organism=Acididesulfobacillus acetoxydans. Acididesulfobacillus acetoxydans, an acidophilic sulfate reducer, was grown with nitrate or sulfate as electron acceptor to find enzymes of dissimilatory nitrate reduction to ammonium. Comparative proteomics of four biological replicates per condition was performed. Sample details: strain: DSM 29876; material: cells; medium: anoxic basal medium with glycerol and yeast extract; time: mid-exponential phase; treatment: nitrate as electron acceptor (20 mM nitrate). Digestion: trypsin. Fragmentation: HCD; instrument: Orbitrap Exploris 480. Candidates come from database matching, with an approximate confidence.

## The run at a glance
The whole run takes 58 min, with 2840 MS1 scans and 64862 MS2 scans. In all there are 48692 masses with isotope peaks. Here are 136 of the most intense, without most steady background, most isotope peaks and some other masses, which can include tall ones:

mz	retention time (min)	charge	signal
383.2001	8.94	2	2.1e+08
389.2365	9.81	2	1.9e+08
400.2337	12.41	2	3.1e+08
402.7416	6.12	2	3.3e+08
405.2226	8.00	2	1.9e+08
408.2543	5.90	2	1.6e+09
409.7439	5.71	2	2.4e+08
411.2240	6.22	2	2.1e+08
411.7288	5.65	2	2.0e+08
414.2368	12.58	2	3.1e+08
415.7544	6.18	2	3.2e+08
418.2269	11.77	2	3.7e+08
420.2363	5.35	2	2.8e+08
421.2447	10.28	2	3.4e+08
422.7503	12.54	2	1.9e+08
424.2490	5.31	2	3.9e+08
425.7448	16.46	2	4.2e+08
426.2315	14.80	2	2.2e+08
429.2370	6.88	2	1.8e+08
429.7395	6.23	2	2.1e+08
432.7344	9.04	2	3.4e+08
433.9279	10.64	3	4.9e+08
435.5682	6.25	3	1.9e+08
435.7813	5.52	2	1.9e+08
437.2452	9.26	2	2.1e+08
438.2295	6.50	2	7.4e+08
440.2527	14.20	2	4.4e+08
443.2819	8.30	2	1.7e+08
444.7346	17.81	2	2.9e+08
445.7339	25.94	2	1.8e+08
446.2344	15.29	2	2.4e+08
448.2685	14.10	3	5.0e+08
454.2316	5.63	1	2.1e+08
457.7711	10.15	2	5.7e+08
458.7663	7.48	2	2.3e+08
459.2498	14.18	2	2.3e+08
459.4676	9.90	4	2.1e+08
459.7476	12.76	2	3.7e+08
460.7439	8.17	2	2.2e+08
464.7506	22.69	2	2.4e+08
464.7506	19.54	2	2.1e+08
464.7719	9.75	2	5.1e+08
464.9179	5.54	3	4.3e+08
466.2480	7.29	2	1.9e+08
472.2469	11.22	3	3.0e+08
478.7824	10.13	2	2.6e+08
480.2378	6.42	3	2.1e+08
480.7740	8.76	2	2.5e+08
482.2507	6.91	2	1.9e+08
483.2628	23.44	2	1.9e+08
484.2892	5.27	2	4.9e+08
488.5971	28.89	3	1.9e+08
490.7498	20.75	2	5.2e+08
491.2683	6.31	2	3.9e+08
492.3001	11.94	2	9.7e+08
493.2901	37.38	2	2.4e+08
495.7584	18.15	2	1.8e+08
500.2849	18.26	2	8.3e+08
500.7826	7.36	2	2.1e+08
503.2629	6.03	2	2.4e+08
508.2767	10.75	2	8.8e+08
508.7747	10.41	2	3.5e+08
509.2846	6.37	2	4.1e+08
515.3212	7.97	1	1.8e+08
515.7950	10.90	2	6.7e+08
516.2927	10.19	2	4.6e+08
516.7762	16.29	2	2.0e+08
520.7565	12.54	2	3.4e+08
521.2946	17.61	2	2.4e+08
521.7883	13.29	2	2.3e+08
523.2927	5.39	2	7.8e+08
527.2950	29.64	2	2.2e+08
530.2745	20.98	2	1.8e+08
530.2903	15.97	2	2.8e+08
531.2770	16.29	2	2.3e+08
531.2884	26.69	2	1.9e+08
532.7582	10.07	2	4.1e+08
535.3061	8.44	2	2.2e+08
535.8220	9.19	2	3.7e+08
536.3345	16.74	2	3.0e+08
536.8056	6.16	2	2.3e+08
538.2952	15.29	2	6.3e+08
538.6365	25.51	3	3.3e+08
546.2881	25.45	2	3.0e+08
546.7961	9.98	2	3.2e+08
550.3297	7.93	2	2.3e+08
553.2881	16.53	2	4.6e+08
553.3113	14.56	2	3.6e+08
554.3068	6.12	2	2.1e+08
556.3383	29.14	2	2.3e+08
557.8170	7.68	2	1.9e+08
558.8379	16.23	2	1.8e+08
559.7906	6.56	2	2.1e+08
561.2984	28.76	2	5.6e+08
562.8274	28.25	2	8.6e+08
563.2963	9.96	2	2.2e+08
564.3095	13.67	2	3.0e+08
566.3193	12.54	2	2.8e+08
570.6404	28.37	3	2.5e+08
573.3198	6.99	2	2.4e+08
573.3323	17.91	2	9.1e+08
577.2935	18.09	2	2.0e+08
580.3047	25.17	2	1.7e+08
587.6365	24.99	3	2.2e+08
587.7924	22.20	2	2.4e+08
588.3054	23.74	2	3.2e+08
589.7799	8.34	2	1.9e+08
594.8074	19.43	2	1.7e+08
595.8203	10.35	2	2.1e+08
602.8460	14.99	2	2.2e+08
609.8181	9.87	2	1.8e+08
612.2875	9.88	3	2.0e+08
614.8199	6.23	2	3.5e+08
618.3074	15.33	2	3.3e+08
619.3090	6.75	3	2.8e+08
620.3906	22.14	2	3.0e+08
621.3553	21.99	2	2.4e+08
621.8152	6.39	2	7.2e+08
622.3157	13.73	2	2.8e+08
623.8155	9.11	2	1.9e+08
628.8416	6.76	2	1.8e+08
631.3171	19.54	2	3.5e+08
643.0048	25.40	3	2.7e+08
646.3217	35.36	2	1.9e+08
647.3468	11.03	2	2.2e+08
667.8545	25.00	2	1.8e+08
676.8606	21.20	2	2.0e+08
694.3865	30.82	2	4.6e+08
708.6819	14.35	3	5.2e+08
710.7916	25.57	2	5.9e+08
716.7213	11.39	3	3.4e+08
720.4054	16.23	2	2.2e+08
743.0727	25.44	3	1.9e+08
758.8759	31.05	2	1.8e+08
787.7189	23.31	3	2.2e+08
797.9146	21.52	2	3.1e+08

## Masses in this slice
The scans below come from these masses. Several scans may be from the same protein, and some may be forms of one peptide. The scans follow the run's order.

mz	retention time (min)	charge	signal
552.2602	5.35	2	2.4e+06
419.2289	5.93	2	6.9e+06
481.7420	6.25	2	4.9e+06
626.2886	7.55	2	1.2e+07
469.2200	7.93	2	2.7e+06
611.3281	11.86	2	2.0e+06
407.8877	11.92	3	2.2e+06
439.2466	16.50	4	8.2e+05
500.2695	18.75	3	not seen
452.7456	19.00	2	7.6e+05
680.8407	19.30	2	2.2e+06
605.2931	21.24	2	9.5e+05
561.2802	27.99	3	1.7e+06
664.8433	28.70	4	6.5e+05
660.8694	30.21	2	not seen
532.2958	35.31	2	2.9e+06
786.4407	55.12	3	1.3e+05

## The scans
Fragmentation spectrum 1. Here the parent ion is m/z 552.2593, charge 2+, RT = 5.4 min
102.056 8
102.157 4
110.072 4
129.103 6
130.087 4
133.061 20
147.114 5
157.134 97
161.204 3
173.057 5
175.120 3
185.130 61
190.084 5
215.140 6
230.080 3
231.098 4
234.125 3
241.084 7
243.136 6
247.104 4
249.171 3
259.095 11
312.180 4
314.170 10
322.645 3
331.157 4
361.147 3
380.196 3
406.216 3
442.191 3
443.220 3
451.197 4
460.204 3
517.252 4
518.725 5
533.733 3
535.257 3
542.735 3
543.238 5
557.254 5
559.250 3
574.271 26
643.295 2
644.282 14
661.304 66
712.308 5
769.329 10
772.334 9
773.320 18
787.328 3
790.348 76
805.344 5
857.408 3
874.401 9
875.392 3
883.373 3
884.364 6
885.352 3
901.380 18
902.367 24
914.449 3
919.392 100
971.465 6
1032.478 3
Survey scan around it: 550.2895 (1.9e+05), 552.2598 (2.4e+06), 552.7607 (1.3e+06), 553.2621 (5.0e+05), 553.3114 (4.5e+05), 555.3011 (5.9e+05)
Plausible peptides:
1. ALEESGRGGGGN (99%)
Source protein: Bifunctional NAD(P)H-hydrate repair enzyme (nnrE, A0A8S0Y2D9)
Peak annotations:
* 919.392 = y10
* 157.134 = a2
* 790.348 = y9
* 661.304 = y8
* 185.130 = b2
* 574.271 = y7
* 902.367 = y10-NH3
* 133.061 = y1
* 773.320 = y9-NH3
* 901.380 = y10-H2O
* 644.282 = y8-NH3
* 259.095 = int. EE
* 314.170 = b3
* 772.334 = y9-H2O
* 102.056 = Imm-E
* 241.084 = int. EE-H2O
* 215.140 = int. LE-CO
* 243.136 = int. LE
* 971.465 = b11
* 173.057 = y2-NH3
* 190.084 = y2
* 557.254 = y7-NH3
* 451.197 = y10-H2O++
* 331.157 = y8++
* 231.098 = int. EE-CO
* 247.104 = y3
* 517.252 = y6
* 857.408 = b9
* 460.204 = y10++
* 322.645 = y8-NH3++
* 230.080 = y3-NH3
* 361.147 = y5
* 1032.478 = y11
* 443.220 = b4
* 914.449 = b10
* 643.295 = y8-H2O

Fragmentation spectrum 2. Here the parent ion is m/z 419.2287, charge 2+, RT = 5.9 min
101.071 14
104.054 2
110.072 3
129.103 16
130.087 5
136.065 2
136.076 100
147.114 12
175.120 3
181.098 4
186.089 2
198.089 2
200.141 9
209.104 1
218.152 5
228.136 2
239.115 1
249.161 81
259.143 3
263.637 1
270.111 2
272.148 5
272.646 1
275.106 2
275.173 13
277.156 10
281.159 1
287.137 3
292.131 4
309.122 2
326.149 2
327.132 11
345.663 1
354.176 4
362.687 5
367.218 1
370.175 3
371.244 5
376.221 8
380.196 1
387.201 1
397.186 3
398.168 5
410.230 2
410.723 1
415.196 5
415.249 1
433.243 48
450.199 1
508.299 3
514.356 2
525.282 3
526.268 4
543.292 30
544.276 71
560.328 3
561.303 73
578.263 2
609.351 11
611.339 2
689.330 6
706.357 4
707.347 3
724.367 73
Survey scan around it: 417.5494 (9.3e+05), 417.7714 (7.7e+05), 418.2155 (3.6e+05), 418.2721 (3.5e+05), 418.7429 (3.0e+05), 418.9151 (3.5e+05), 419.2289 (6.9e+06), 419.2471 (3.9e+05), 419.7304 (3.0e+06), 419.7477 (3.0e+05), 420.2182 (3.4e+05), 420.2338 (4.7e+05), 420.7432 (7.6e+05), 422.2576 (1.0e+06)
Plausible peptides:
1. LYQGTGAK (99%)
Source protein: Bifunctional NAD(P)H-hydrate repair enzyme (nnrE, A0A8S0Y2D9)
Peak annotations:
* 136.076 = Imm-Y
* 249.161 = a2
* 561.303 = y6
* 724.367 = y7
* 544.276 = y6-NH3
* 433.243 = y5
* 543.292 = y6-H2O
* 129.103 = y1-H2O
* 101.071 = Imm-Q
* 275.173 = y3
* 147.114 = y1
* 277.156 = b2
* 200.141 = y2-H2O
* 376.221 = y4
* 362.687 = y7++
* 272.148 = y6-H2O++
* 130.087 = y1-NH3
* 218.152 = y2
* 292.131 = int. YQ
* 354.176 = y7-NH3++
* 706.357 = y7-H2O
* 287.137 = int. QGT
* 707.347 = y7-NH3
* 259.143 = b2-H2O
* 186.089 = int. QG
* 450.199 = int. YQGT
* 387.201 = b3-H2O

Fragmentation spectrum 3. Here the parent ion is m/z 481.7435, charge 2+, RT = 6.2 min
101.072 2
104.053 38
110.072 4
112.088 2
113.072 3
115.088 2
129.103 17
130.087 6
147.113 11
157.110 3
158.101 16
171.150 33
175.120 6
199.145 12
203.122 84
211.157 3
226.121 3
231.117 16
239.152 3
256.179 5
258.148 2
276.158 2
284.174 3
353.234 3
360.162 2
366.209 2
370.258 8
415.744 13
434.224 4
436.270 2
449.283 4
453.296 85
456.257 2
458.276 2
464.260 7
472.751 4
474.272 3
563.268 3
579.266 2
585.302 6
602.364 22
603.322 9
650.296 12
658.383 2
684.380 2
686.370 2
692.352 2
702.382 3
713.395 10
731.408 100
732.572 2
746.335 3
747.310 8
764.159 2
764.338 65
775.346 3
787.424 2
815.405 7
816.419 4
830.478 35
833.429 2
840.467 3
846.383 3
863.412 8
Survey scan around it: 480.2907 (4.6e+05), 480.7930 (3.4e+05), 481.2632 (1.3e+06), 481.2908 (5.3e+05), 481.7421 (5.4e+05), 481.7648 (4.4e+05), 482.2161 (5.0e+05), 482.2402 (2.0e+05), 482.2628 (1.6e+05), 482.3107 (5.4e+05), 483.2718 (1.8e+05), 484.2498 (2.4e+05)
Plausible peptides:
1. VVNSEQMR (99%)
Source protein: Bifunctional NAD(P)H-hydrate repair enzyme (nnrE, A0A8S0Y2D9)
Peak annotations:
* 764.338 = y6
* 104.053 = Imm-M
* 171.150 = a2
* 650.296 = y5
* 199.145 = b2
* 747.310 = y6-NH3
* 863.412 = y7
* 175.120 = y1
* 434.224 = y3
* 563.268 = y4
* 846.383 = y7-NH3
* 157.110 = y1-H2O
* 746.335 = y6-H2O
* 101.072 = Imm-Q
* 112.088 = Imm-R-NH3
Further peaks fit a co-eluting peptide: MVEGRIEK [z=2] - y1 147.113, b2 231.117, y2 276.158, b3 360.162, y5 602.364, b6 686.370, y6 731.408, y7 830.478

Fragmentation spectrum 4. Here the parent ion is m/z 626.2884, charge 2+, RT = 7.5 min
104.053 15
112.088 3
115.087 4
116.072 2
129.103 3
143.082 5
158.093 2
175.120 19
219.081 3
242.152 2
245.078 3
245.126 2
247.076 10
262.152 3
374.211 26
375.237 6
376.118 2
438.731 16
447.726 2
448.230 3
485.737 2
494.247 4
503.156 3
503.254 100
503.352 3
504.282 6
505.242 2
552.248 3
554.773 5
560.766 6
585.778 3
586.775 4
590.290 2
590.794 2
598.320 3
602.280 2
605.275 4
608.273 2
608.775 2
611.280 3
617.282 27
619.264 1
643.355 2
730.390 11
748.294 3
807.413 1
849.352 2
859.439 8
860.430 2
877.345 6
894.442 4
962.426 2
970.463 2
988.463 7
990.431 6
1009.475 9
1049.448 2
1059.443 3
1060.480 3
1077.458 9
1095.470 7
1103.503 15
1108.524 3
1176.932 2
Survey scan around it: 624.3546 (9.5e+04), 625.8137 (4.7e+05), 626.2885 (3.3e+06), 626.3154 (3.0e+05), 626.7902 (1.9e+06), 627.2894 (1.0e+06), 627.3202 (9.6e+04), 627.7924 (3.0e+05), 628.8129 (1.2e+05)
Plausible peptides:
1. MDEESRELSR (99%)
Source protein: Sporulation stage V, protein R (DEACI_1902, A0A8S0W329)
Peak annotations:
* 503.254 = y8++
* 617.282 = precursor-H2O++
* 374.211 = y6++
* 175.120 = y1
* 438.731 = y7++
* 104.053 = Imm-M
* 1103.503 = y9-NH3
* 730.390 = y6-NH3
* 247.076 = b2
* 1077.458 = b9
* 859.439 = y7-NH3
* 988.463 = y8-NH3
* 504.282 = y4
* 375.237 = y3
* 990.431 = b8
* 877.345 = b7
* 560.766 = y9++
* 494.247 = y8-H2O++
* 112.088 = Imm-R-NH3
* 262.152 = y2
* 1059.443 = b9-H2O
* 552.248 = y9-NH3++
* 748.294 = b6
* 245.078 = int. DE
* 219.081 = a2
* 376.118 = b3
* 245.126 = y2-NH3
* 643.355 = y5-NH3
* 158.093 = y1-NH3
* 962.426 = a8

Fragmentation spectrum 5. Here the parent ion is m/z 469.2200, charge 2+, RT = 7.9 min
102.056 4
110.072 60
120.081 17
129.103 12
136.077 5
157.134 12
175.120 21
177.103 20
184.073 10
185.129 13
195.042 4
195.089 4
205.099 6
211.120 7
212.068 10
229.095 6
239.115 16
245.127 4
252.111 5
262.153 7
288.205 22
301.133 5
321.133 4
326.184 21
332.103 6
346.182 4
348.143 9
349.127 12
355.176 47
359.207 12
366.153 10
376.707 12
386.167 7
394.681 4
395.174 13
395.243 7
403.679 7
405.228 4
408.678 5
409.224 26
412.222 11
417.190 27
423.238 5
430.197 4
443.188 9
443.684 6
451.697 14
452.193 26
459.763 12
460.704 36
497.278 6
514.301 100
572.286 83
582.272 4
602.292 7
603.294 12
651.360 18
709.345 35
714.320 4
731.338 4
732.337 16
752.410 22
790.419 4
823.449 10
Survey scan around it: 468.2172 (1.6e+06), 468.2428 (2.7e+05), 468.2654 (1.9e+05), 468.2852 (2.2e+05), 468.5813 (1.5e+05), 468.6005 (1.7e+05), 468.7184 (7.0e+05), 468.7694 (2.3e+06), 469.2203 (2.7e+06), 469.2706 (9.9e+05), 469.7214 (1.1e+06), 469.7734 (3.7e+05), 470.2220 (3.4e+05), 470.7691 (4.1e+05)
Plausible peptides:
1. NNHYFSR (99%)
Source protein: Sporulation stage V, protein R (DEACI_1902, A0A8S0W329)
Peak annotations:
* 572.286 = y4
* 110.072 = Imm-H
* 355.176 = y5++
* 460.704 = precursor-NH3++
* 709.345 = y5
* 409.224 = y3
* 175.120 = y1
* 120.081 = Imm-F
* 349.127 = b3-NH3
* 366.153 = b3
* 212.068 = b2-NH3
* 348.143 = b3-H2O
* 262.153 = y2
* 229.095 = b2
* 136.077 = Imm-Y
* 252.111 = int. NH
* 301.133 = int. HY
* 245.127 = y2-NH3
Further peaks fit a co-eluting peptide: LATHPELR [z=2] - b2 185.129, y2 288.205, b4 423.238, y4 514.301, y5 651.360, y6 752.410, y7 823.449

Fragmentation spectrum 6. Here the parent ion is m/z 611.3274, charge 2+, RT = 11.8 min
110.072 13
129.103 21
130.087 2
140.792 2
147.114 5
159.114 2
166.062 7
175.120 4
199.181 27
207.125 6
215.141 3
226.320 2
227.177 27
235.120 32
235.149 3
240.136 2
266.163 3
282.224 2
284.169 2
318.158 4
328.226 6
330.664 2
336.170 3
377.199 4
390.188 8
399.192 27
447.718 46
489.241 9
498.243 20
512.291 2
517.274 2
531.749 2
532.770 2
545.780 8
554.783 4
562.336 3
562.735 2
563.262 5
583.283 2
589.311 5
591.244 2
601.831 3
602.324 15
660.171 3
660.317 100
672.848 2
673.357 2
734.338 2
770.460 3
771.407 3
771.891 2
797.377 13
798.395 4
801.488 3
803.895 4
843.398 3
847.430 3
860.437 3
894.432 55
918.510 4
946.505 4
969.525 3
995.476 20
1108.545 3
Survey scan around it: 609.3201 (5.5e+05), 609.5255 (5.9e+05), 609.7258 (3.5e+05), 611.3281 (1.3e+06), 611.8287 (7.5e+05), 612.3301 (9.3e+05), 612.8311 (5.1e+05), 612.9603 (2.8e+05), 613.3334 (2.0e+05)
Plausible peptides:
1. ILTPHPGEMAR (99%)
Source protein: Bifunctional NAD(P)H-hydrate repair enzyme (nnrE, A0A8S0Y2D9)
Peak annotations:
* 660.317 = y6
* 894.432 = y8
* 447.718 = y8++
* 235.120 = int. PH
* 227.177 = b2
* 399.192 = y7++
* 199.181 = a2
* 995.476 = y9
* 498.243 = y9++
* 602.324 = precursor-H2O++
* 110.072 = Imm-H
* 797.377 = y7
* 489.241 = y9-H2O++
* 390.188 = y7-H2O++
* 545.780 = y10-H2O++
* 207.125 = int. PH-CO
* 328.226 = b3
* 563.262 = y5
* 318.158 = int. TPH-H2O
* 175.120 = y1
* 377.199 = y3
* 554.783 = y10++
* 336.170 = int. TPH
* 562.336 = b5
* 215.141 = int. LT
* 330.664 = y6++

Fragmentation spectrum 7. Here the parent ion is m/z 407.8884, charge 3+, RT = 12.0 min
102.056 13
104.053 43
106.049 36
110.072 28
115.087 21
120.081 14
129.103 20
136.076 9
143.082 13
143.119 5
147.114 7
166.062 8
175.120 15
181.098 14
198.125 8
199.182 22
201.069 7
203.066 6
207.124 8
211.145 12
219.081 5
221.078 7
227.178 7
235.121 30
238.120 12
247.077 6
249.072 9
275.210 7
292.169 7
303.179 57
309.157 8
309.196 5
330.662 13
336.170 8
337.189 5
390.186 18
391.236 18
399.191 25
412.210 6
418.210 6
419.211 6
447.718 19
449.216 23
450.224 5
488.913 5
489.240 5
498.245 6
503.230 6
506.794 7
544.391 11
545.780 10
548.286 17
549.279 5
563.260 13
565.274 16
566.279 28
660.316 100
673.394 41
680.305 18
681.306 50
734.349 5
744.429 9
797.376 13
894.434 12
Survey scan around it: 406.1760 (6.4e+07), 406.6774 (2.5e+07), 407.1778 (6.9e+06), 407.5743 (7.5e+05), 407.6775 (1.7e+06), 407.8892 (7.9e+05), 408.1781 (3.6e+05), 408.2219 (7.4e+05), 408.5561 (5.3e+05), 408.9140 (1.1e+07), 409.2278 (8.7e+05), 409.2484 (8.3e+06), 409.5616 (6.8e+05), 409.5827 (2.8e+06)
Same neutral mass as scan 6, at another charge and at about the same time. Recurring here: scan 6's y5, y6, y6++, y7, y7++, y8, y8++ and y9++.
Plausible peptides:
1. ILTPHPGEMAR (99%)
Source protein: Bifunctional NAD(P)H-hydrate repair enzyme (nnrE, A0A8S0Y2D9)
Peak annotations:
* 660.316 = y6
* 104.053 = Imm-M
* 110.072 = Imm-H
* 399.191 = y7++
* 199.182 = a2
* 447.718 = y8++
* 390.186 = y7-H2O++
* 175.120 = y1
* 330.662 = y6++
* 102.056 = Imm-E
* 563.260 = y5
* 797.376 = y7
* 894.434 = y8
* 545.780 = y10-H2O++
* 336.170 = int. TPH
* 227.178 = b2
* 498.245 = y9++
* 489.240 = y9-H2O++

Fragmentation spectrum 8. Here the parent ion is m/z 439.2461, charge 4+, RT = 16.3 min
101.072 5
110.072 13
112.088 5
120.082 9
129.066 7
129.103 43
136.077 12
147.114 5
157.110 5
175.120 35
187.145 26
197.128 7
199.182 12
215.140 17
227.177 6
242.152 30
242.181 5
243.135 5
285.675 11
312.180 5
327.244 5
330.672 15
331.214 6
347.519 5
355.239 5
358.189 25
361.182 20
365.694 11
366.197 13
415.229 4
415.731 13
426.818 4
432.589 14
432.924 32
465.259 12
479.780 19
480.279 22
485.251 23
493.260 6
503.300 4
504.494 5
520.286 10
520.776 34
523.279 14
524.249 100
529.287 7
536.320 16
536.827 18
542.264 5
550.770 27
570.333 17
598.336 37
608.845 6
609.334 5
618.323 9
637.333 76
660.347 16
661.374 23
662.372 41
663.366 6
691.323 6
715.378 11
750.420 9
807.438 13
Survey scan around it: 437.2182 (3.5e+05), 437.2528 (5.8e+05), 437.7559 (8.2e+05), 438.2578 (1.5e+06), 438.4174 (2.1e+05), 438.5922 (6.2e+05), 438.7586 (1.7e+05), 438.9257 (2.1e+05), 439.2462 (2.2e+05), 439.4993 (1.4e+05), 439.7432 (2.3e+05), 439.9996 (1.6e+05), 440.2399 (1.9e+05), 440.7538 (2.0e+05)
Plausible peptides:
1. VRDNLVQGLVHGGHPR (90%)
Source protein: Sporulation stage V, protein R (DEACI_1902, A0A8S0W329)
Peak annotations:
* 598.336 = b5
* 175.120 = y1
* 520.776 = y10-NH3++
* 485.251 = b4
* 330.672 = y6++
* 523.279 = y5
* 110.072 = Imm-H
* 465.259 = y9++
* 120.082 = b2-NH3++
* 529.287 = y10++
* 112.088 = Imm-R-NH3
* 157.110 = y1-H2O
* 101.072 = Imm-Q

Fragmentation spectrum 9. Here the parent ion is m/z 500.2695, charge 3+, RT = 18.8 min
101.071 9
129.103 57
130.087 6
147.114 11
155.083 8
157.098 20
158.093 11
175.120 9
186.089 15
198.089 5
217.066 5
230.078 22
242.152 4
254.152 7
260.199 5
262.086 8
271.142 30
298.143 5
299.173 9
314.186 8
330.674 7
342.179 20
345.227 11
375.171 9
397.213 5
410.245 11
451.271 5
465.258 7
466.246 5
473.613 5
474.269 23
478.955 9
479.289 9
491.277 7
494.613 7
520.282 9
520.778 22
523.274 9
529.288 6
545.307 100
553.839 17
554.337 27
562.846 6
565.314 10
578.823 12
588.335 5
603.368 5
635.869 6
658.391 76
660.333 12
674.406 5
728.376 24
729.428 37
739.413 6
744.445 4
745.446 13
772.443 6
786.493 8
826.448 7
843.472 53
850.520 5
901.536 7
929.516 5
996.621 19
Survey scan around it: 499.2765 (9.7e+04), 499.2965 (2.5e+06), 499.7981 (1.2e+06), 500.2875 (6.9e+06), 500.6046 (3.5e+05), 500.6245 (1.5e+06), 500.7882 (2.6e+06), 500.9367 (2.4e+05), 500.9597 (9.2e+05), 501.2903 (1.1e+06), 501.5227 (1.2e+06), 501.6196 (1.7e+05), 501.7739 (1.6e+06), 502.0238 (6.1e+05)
Compared with scan 8, this peptide measures about 255.17 Da lighter. Recurring here: scan 8's y1, y5, y6++, y9++ and y10++. Moved by the same mass: scan 8's b4 to 230.078 (b2 here).
Plausible peptides:
1. DNLVQGLVHGGHPR (90%)
Source protein: Sporulation stage V, protein R (DEACI_1902, A0A8S0W329)
Peak annotations:
* 230.078 = b2
* 520.778 = y10-NH3++
* 578.823 = y11++
* 660.333 = y6
* 158.093 = y1-NH3
* 175.120 = y1
* 101.071 = Imm-Q
* 523.274 = y5
* 465.258 = y9++
* 330.674 = y6++
* 529.288 = y10++
* 929.516 = y9
* 466.246 = y4
Further peaks fit a co-eluting peptide: GVNALAEAVR [z=2] - b2 157.098, b3 271.142, b4 342.179, y3 345.227, y4 474.269, y5 545.307, y6 658.391, y7 729.428, y8 843.472

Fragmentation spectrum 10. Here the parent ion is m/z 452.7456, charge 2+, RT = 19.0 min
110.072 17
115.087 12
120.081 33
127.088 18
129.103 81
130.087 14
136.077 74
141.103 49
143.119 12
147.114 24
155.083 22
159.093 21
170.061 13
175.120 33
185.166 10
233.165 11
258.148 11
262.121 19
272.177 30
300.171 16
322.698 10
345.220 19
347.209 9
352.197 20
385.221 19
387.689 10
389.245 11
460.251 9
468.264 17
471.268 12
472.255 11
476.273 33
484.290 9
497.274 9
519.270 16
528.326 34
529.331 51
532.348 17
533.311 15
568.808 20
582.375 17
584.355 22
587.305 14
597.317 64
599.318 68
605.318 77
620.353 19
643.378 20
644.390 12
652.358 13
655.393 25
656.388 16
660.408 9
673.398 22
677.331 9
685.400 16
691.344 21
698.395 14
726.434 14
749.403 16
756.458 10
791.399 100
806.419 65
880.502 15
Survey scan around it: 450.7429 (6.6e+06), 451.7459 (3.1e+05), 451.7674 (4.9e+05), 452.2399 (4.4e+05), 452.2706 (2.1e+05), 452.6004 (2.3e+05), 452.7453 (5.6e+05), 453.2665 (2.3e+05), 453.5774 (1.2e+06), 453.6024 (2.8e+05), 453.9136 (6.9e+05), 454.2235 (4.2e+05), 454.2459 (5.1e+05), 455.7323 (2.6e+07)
Plausible peptides:
1. IWESLEK (99%)
Source protein: Sporulation stage V, protein R (DEACI_1902, A0A8S0W329)
Peak annotations:
* 791.399 = y6
* 129.103 = y1-H2O
* 605.318 = y5
* 476.273 = y4
* 272.177 = a2
* 147.114 = y1
* 159.093 = Imm-W
* 300.171 = b2
* 130.087 = y1-NH3
* 587.305 = y5-H2O
* 258.148 = y2-H2O
* 389.245 = y3
* 387.689 = y6-NH3++

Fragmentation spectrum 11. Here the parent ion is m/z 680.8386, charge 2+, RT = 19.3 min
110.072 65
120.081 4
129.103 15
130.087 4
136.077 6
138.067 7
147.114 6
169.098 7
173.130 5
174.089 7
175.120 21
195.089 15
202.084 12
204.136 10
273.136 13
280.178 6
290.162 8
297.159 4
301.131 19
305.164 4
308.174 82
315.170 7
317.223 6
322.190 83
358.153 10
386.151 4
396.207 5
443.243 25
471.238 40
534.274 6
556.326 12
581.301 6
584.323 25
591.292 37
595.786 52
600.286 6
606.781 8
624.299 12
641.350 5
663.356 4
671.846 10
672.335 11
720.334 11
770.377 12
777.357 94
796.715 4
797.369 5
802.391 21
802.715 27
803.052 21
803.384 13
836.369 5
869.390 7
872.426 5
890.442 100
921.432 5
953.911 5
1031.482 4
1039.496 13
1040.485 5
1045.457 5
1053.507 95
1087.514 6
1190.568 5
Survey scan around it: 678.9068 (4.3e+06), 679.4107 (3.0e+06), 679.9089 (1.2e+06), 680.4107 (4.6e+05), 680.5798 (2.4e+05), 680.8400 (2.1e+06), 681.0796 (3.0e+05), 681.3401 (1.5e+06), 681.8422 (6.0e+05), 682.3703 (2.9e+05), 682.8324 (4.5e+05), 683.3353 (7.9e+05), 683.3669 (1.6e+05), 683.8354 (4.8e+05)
Plausible peptides:
1. LGHYLGEGPDFR (99%)
Source protein: Bifunctional NAD(P)H-hydrate repair enzyme (nnrE, A0A8S0Y2D9)
Peak annotations:
* 890.442 = y8
* 1053.507 = y9
* 777.357 = y7
* 322.190 = y2
* 308.174 = b3
* 110.072 = Imm-H
* 595.786 = y10++
* 471.238 = b4
* 591.292 = y5
* 443.243 = a4
* 584.323 = b5
* 175.120 = y1
* 301.131 = int. HY
* 195.089 = int. GH
* 273.136 = int. HY-CO
* 1039.496 = b10
* 556.326 = a5
* 624.299 = y11++
* 720.334 = y6
* 358.153 = int. GHY
* 290.162 = b3-H2O
* 136.077 = Imm-Y
* 280.178 = a3
* 534.274 = y4
* 641.350 = b6
* 1190.568 = y10
* 872.426 = y8-H2O
* 120.081 = Imm-F
* 305.164 = y2-NH3

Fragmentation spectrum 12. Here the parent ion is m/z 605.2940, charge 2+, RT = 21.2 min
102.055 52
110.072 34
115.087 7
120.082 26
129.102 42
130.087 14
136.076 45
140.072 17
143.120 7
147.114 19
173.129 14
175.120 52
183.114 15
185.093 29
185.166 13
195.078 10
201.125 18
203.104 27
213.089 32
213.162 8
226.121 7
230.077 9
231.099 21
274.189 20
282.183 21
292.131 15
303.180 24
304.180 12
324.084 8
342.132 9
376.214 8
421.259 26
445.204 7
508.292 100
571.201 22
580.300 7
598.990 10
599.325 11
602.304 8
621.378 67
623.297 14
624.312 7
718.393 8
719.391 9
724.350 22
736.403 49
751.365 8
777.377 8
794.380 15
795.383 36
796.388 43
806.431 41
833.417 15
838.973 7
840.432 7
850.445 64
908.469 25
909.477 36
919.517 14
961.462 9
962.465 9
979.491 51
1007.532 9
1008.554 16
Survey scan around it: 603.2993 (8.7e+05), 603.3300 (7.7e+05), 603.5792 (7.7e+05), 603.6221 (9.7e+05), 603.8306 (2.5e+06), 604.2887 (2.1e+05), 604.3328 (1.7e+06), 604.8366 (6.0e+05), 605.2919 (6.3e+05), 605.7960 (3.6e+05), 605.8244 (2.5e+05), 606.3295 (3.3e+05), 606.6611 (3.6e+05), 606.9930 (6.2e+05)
Plausible peptides:
1. ETENDLSFVR (99%)
Source protein: Sporulation stage V, protein R (DEACI_1902, A0A8S0W329)
Peak annotations:
* 508.292 = y4
* 621.378 = y5
* 850.445 = y7
* 175.120 = y1
* 102.055 = a1
* 979.491 = y8
* 736.403 = y6
* 213.089 = b2-H2O
* 203.104 = a2
* 421.259 = y3
* 120.082 = Imm-F
* 571.201 = b5-H2O
* 231.099 = b2
* 274.189 = y2
* 201.125 = int. LS
* 183.114 = int. LS-H2O
* 833.417 = y7-NH3
* 173.129 = int. LS-CO
* 342.132 = b3-H2O
* 962.465 = y8-NH3
* 230.077 = int. ND
* 718.393 = y6-H2O

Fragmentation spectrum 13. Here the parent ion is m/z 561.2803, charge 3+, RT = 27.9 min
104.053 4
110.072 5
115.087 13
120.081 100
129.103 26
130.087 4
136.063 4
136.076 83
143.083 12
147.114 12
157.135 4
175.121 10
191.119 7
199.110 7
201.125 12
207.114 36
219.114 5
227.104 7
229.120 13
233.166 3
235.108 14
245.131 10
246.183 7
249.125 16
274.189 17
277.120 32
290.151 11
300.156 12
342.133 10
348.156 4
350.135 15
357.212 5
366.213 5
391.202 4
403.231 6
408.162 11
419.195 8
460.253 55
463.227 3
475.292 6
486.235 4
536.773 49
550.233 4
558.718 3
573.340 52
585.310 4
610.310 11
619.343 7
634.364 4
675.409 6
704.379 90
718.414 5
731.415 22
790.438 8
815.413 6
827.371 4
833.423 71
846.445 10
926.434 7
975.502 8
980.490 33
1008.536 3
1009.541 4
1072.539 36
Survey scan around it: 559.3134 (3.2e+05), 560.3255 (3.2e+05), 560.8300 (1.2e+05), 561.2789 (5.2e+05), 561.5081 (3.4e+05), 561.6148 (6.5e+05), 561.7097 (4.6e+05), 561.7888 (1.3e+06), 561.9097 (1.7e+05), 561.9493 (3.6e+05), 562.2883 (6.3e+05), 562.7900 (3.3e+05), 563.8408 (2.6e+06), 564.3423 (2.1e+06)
Plausible peptides:
1. YADLFPEDPMKEVK (99%)
Source protein: Sporulation stage V, protein R (DEACI_1902, A0A8S0W329)
Peak annotations:
* 120.081 = Imm-F
* 136.076 = Imm-Y
* 536.773 = y9++
* 1072.539 = y9
* 207.114 = a2
* 129.103 = y1-H2O
* 731.415 = y6
* 350.135 = b3
* 235.108 = b2
* 147.114 = y1
* 300.156 = int. ADL
* 610.310 = y10++
* 846.445 = y7
* 342.133 = int. PED
* 975.502 = y8
* 246.183 = y2
* 366.213 = y6++
* 357.212 = y3-H2O
* 585.310 = int. PMKEV
* 130.087 = y1-NH3
* 634.364 = y5
* 104.053 = Imm-M
* 463.227 = b4
Further peaks fit a co-eluting peptide: AAFEMIGEVR [z=2] - b2 143.083, y1 175.121, y2 274.189, b3 290.151, y3 403.231, b4 419.195, y4 460.253, b5 550.233, y5 573.340, y6 704.379, y7 833.423, y8 980.490

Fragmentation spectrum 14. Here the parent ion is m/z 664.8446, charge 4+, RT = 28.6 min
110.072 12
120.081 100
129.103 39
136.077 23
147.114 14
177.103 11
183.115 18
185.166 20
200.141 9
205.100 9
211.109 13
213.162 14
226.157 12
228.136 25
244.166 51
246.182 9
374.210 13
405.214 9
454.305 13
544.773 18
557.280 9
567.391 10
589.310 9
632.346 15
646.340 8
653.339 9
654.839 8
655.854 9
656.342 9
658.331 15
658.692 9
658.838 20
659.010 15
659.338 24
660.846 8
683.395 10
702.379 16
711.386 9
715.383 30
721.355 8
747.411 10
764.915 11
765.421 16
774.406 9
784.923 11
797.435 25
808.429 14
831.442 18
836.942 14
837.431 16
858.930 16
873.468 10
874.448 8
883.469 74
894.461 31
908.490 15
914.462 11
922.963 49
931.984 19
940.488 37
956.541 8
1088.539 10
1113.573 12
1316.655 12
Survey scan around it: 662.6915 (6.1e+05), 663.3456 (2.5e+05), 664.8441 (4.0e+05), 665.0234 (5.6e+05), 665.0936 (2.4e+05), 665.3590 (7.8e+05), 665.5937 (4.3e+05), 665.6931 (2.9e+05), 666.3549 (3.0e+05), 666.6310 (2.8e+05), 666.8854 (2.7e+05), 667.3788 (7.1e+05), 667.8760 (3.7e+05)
Plausible peptides:
1. TRSPFLEKYADLFPEDPM(+15.99)KEVK (90%)
Source protein: Sporulation stage V, protein R (DEACI_1902, A0A8S0W329)
Peak annotations:
* 120.081 = Imm-F
* 129.103 = y1-H2O
* 136.077 = Imm-Y
* 831.442 = b7
* 544.773 = y9++
* 837.431 = b21+++
* 702.379 = b12-H2O++
* 632.346 = y5-H2O
* 147.114 = y1
* 374.210 = y6++
* 784.923 = b13++
* 1088.539 = y9
* 747.411 = y6
* 246.182 = y2
* 589.310 = b5
* 711.386 = b12++
* 654.839 = b11++

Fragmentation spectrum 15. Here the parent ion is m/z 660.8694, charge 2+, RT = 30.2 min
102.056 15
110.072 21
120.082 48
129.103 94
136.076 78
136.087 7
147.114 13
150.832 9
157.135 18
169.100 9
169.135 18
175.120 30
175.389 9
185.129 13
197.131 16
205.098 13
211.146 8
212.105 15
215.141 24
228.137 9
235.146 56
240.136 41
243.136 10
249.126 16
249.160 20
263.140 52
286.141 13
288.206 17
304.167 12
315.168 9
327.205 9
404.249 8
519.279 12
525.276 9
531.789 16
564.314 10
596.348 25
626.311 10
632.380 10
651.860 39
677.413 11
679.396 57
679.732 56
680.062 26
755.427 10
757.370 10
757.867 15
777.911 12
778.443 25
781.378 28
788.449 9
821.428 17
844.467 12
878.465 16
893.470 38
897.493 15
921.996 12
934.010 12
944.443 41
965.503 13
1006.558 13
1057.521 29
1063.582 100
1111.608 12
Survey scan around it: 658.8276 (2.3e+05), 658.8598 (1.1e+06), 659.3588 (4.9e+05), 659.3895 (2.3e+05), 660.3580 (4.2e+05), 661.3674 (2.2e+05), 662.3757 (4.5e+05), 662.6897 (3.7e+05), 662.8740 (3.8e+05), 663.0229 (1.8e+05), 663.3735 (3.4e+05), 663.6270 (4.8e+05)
Plausible peptides:
1. EKGLDTLFELR (99%)
Source protein: Sporulation stage V, protein R (DEACI_1902, A0A8S0W329)
Peak annotations:
* 1063.582 = y9
* 263.140 = b5-H2O++
* 120.082 = Imm-F
* 240.136 = b2-H2O
* 651.860 = precursor-H2O++
* 893.470 = y7
* 175.120 = y1
* 596.348 = y10++
* 778.443 = y6
* 288.206 = y2
* 102.056 = a1
* 1006.558 = y8
* 286.141 = int. GLD
* 626.311 = b6-H2O
* 564.314 = y4
* 525.276 = b5-H2O
* 315.168 = b3

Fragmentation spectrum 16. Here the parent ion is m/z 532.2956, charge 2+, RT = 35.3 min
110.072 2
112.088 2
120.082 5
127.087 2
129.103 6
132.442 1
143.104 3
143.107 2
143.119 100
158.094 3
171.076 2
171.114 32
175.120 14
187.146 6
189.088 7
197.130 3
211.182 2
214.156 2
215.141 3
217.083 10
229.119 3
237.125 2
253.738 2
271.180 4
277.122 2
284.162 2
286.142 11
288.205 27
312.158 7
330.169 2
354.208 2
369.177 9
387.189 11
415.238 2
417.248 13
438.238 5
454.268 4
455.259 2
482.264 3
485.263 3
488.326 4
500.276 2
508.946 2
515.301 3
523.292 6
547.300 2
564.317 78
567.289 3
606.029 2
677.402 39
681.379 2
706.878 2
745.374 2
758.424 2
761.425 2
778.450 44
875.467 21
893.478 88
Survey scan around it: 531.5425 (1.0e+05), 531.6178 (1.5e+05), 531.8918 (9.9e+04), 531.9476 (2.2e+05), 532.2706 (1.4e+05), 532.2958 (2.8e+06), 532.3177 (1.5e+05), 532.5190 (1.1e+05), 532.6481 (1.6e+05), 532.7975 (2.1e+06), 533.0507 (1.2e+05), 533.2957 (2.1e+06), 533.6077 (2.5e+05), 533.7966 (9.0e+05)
Compared with scan 15, the neutral mass is about 257.15 Da lighter. Recurring here: scan 15's y1, y2, y4, y6 and y7.
Plausible peptides:
1. GLDTLFELR (99%)
Source protein: Sporulation stage V, protein R (DEACI_1902, A0A8S0W329)
Peak annotations:
* 143.119 = a2
* 893.478 = y7
* 564.317 = y4
* 778.450 = y6
* 677.402 = y5
* 171.114 = b2
* 288.205 = y2
* 875.467 = y7-H2O
* 175.120 = y1
* 417.248 = y3
* 286.142 = b3
* 387.189 = b4
* 217.083 = int. DT
* 369.177 = b4-H2O
* 189.088 = int. DT-CO
* 312.158 = int. LDT-H2O
* 523.292 = precursor-H2O++
* 187.146 = int. TL-CO
* 120.082 = Imm-F
* 438.238 = y7-H2O++
* 271.180 = y2-NH3
* 215.141 = int. TL
* 158.094 = y1-NH3
* 197.130 = int. TL-H2O
* 229.119 = int. LD
* 482.264 = b5-H2O
* 277.122 = int. FE
* 500.276 = b5
* 761.425 = y6-NH3
* 112.088 = Imm-R-NH3
* 330.169 = int. LDT

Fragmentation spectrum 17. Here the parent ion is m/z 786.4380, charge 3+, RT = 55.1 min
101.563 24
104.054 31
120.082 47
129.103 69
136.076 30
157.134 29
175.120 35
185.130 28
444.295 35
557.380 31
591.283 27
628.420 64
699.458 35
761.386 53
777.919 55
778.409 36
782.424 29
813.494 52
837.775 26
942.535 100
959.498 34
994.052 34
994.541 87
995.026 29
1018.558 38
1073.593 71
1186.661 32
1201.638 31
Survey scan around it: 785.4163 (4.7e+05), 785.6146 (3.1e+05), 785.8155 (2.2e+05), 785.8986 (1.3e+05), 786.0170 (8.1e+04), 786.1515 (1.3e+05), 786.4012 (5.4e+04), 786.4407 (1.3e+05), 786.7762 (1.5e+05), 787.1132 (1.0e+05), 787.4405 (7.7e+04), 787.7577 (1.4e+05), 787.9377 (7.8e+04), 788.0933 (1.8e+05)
Plausible peptides:
1. AIQDYGIPSLLLMENAALAVVR (99%)
Source protein: Bifunctional NAD(P)H-hydrate repair enzyme (nnrE, A0A8S0Y2D9)
Peak annotations:
* 942.535 = y9
* 1073.593 = y10
* 628.420 = y6
* 761.386 = b7
* 813.494 = y8
* 699.458 = y7
* 175.120 = y1
* 444.295 = y4
* 1186.661 = y11
* 557.380 = y5
* 104.054 = Imm-M
* 136.076 = Imm-Y
* 157.134 = a2
* 185.130 = b2
* 591.283 = b5

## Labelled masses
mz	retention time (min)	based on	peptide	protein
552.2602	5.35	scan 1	ALEESGRGGGGN	nnrE
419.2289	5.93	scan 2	LYQGTGAK	nnrE
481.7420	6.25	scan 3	VVNSEQMR	nnrE
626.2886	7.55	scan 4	MDEESRELSR	Sporulation stage V, protein R (A0A8S0W329)
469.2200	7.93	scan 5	NNHYFSR	Sporulation stage V, protein R (A0A8S0W329)
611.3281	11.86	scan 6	ILTPHPGEMAR	nnrE
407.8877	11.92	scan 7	ILTPHPGEMAR	nnrE
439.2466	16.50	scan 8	VRDNLVQGLVHGGHPR	Sporulation stage V, protein R (A0A8S0W329)
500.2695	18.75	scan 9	DNLVQGLVHGGHPR	Sporulation stage V, protein R (A0A8S0W329)
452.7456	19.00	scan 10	IWESLEK	Sporulation stage V, protein R (A0A8S0W329)
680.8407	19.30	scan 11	LGHYLGEGPDFR	nnrE
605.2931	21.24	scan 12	ETENDLSFVR	Sporulation stage V, protein R (A0A8S0W329)
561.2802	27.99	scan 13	YADLFPEDPMKEVK	Sporulation stage V, protein R (A0A8S0W329)
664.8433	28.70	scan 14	TRSPFLEKYADLFPEDPM(+15.99)KEVK	Sporulation stage V, protein R (A0A8S0W329)
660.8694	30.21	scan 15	EKGLDTLFELR	Sporulation stage V, protein R (A0A8S0W329)
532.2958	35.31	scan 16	GLDTLFELR	Sporulation stage V, protein R (A0A8S0W329)
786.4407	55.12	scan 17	AIQDYGIPSLLLMENAALAVVR	nnrE

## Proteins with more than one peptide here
- Scans 1, 2, 3, 6, 7, 11 and 17: 6 peptides of Bifunctional NAD(P)H-hydrate repair enzyme (nnrE, A0A8S0Y2D9). These scans cover residues 3-10, 16-37, 104-111, 198-209, 388-398 and 517-528 of its 528 residues.
- Scans 4, 5, 8, 9, 10, 12, 13, 14, 15 and 16: 10 peptides of Sporulation stage V, protein R (DEACI_1902, A0A8S0W329). These scans cover residues 1-10, 113-119, 183-204, 303-330 and 363-378 of its 456 residues.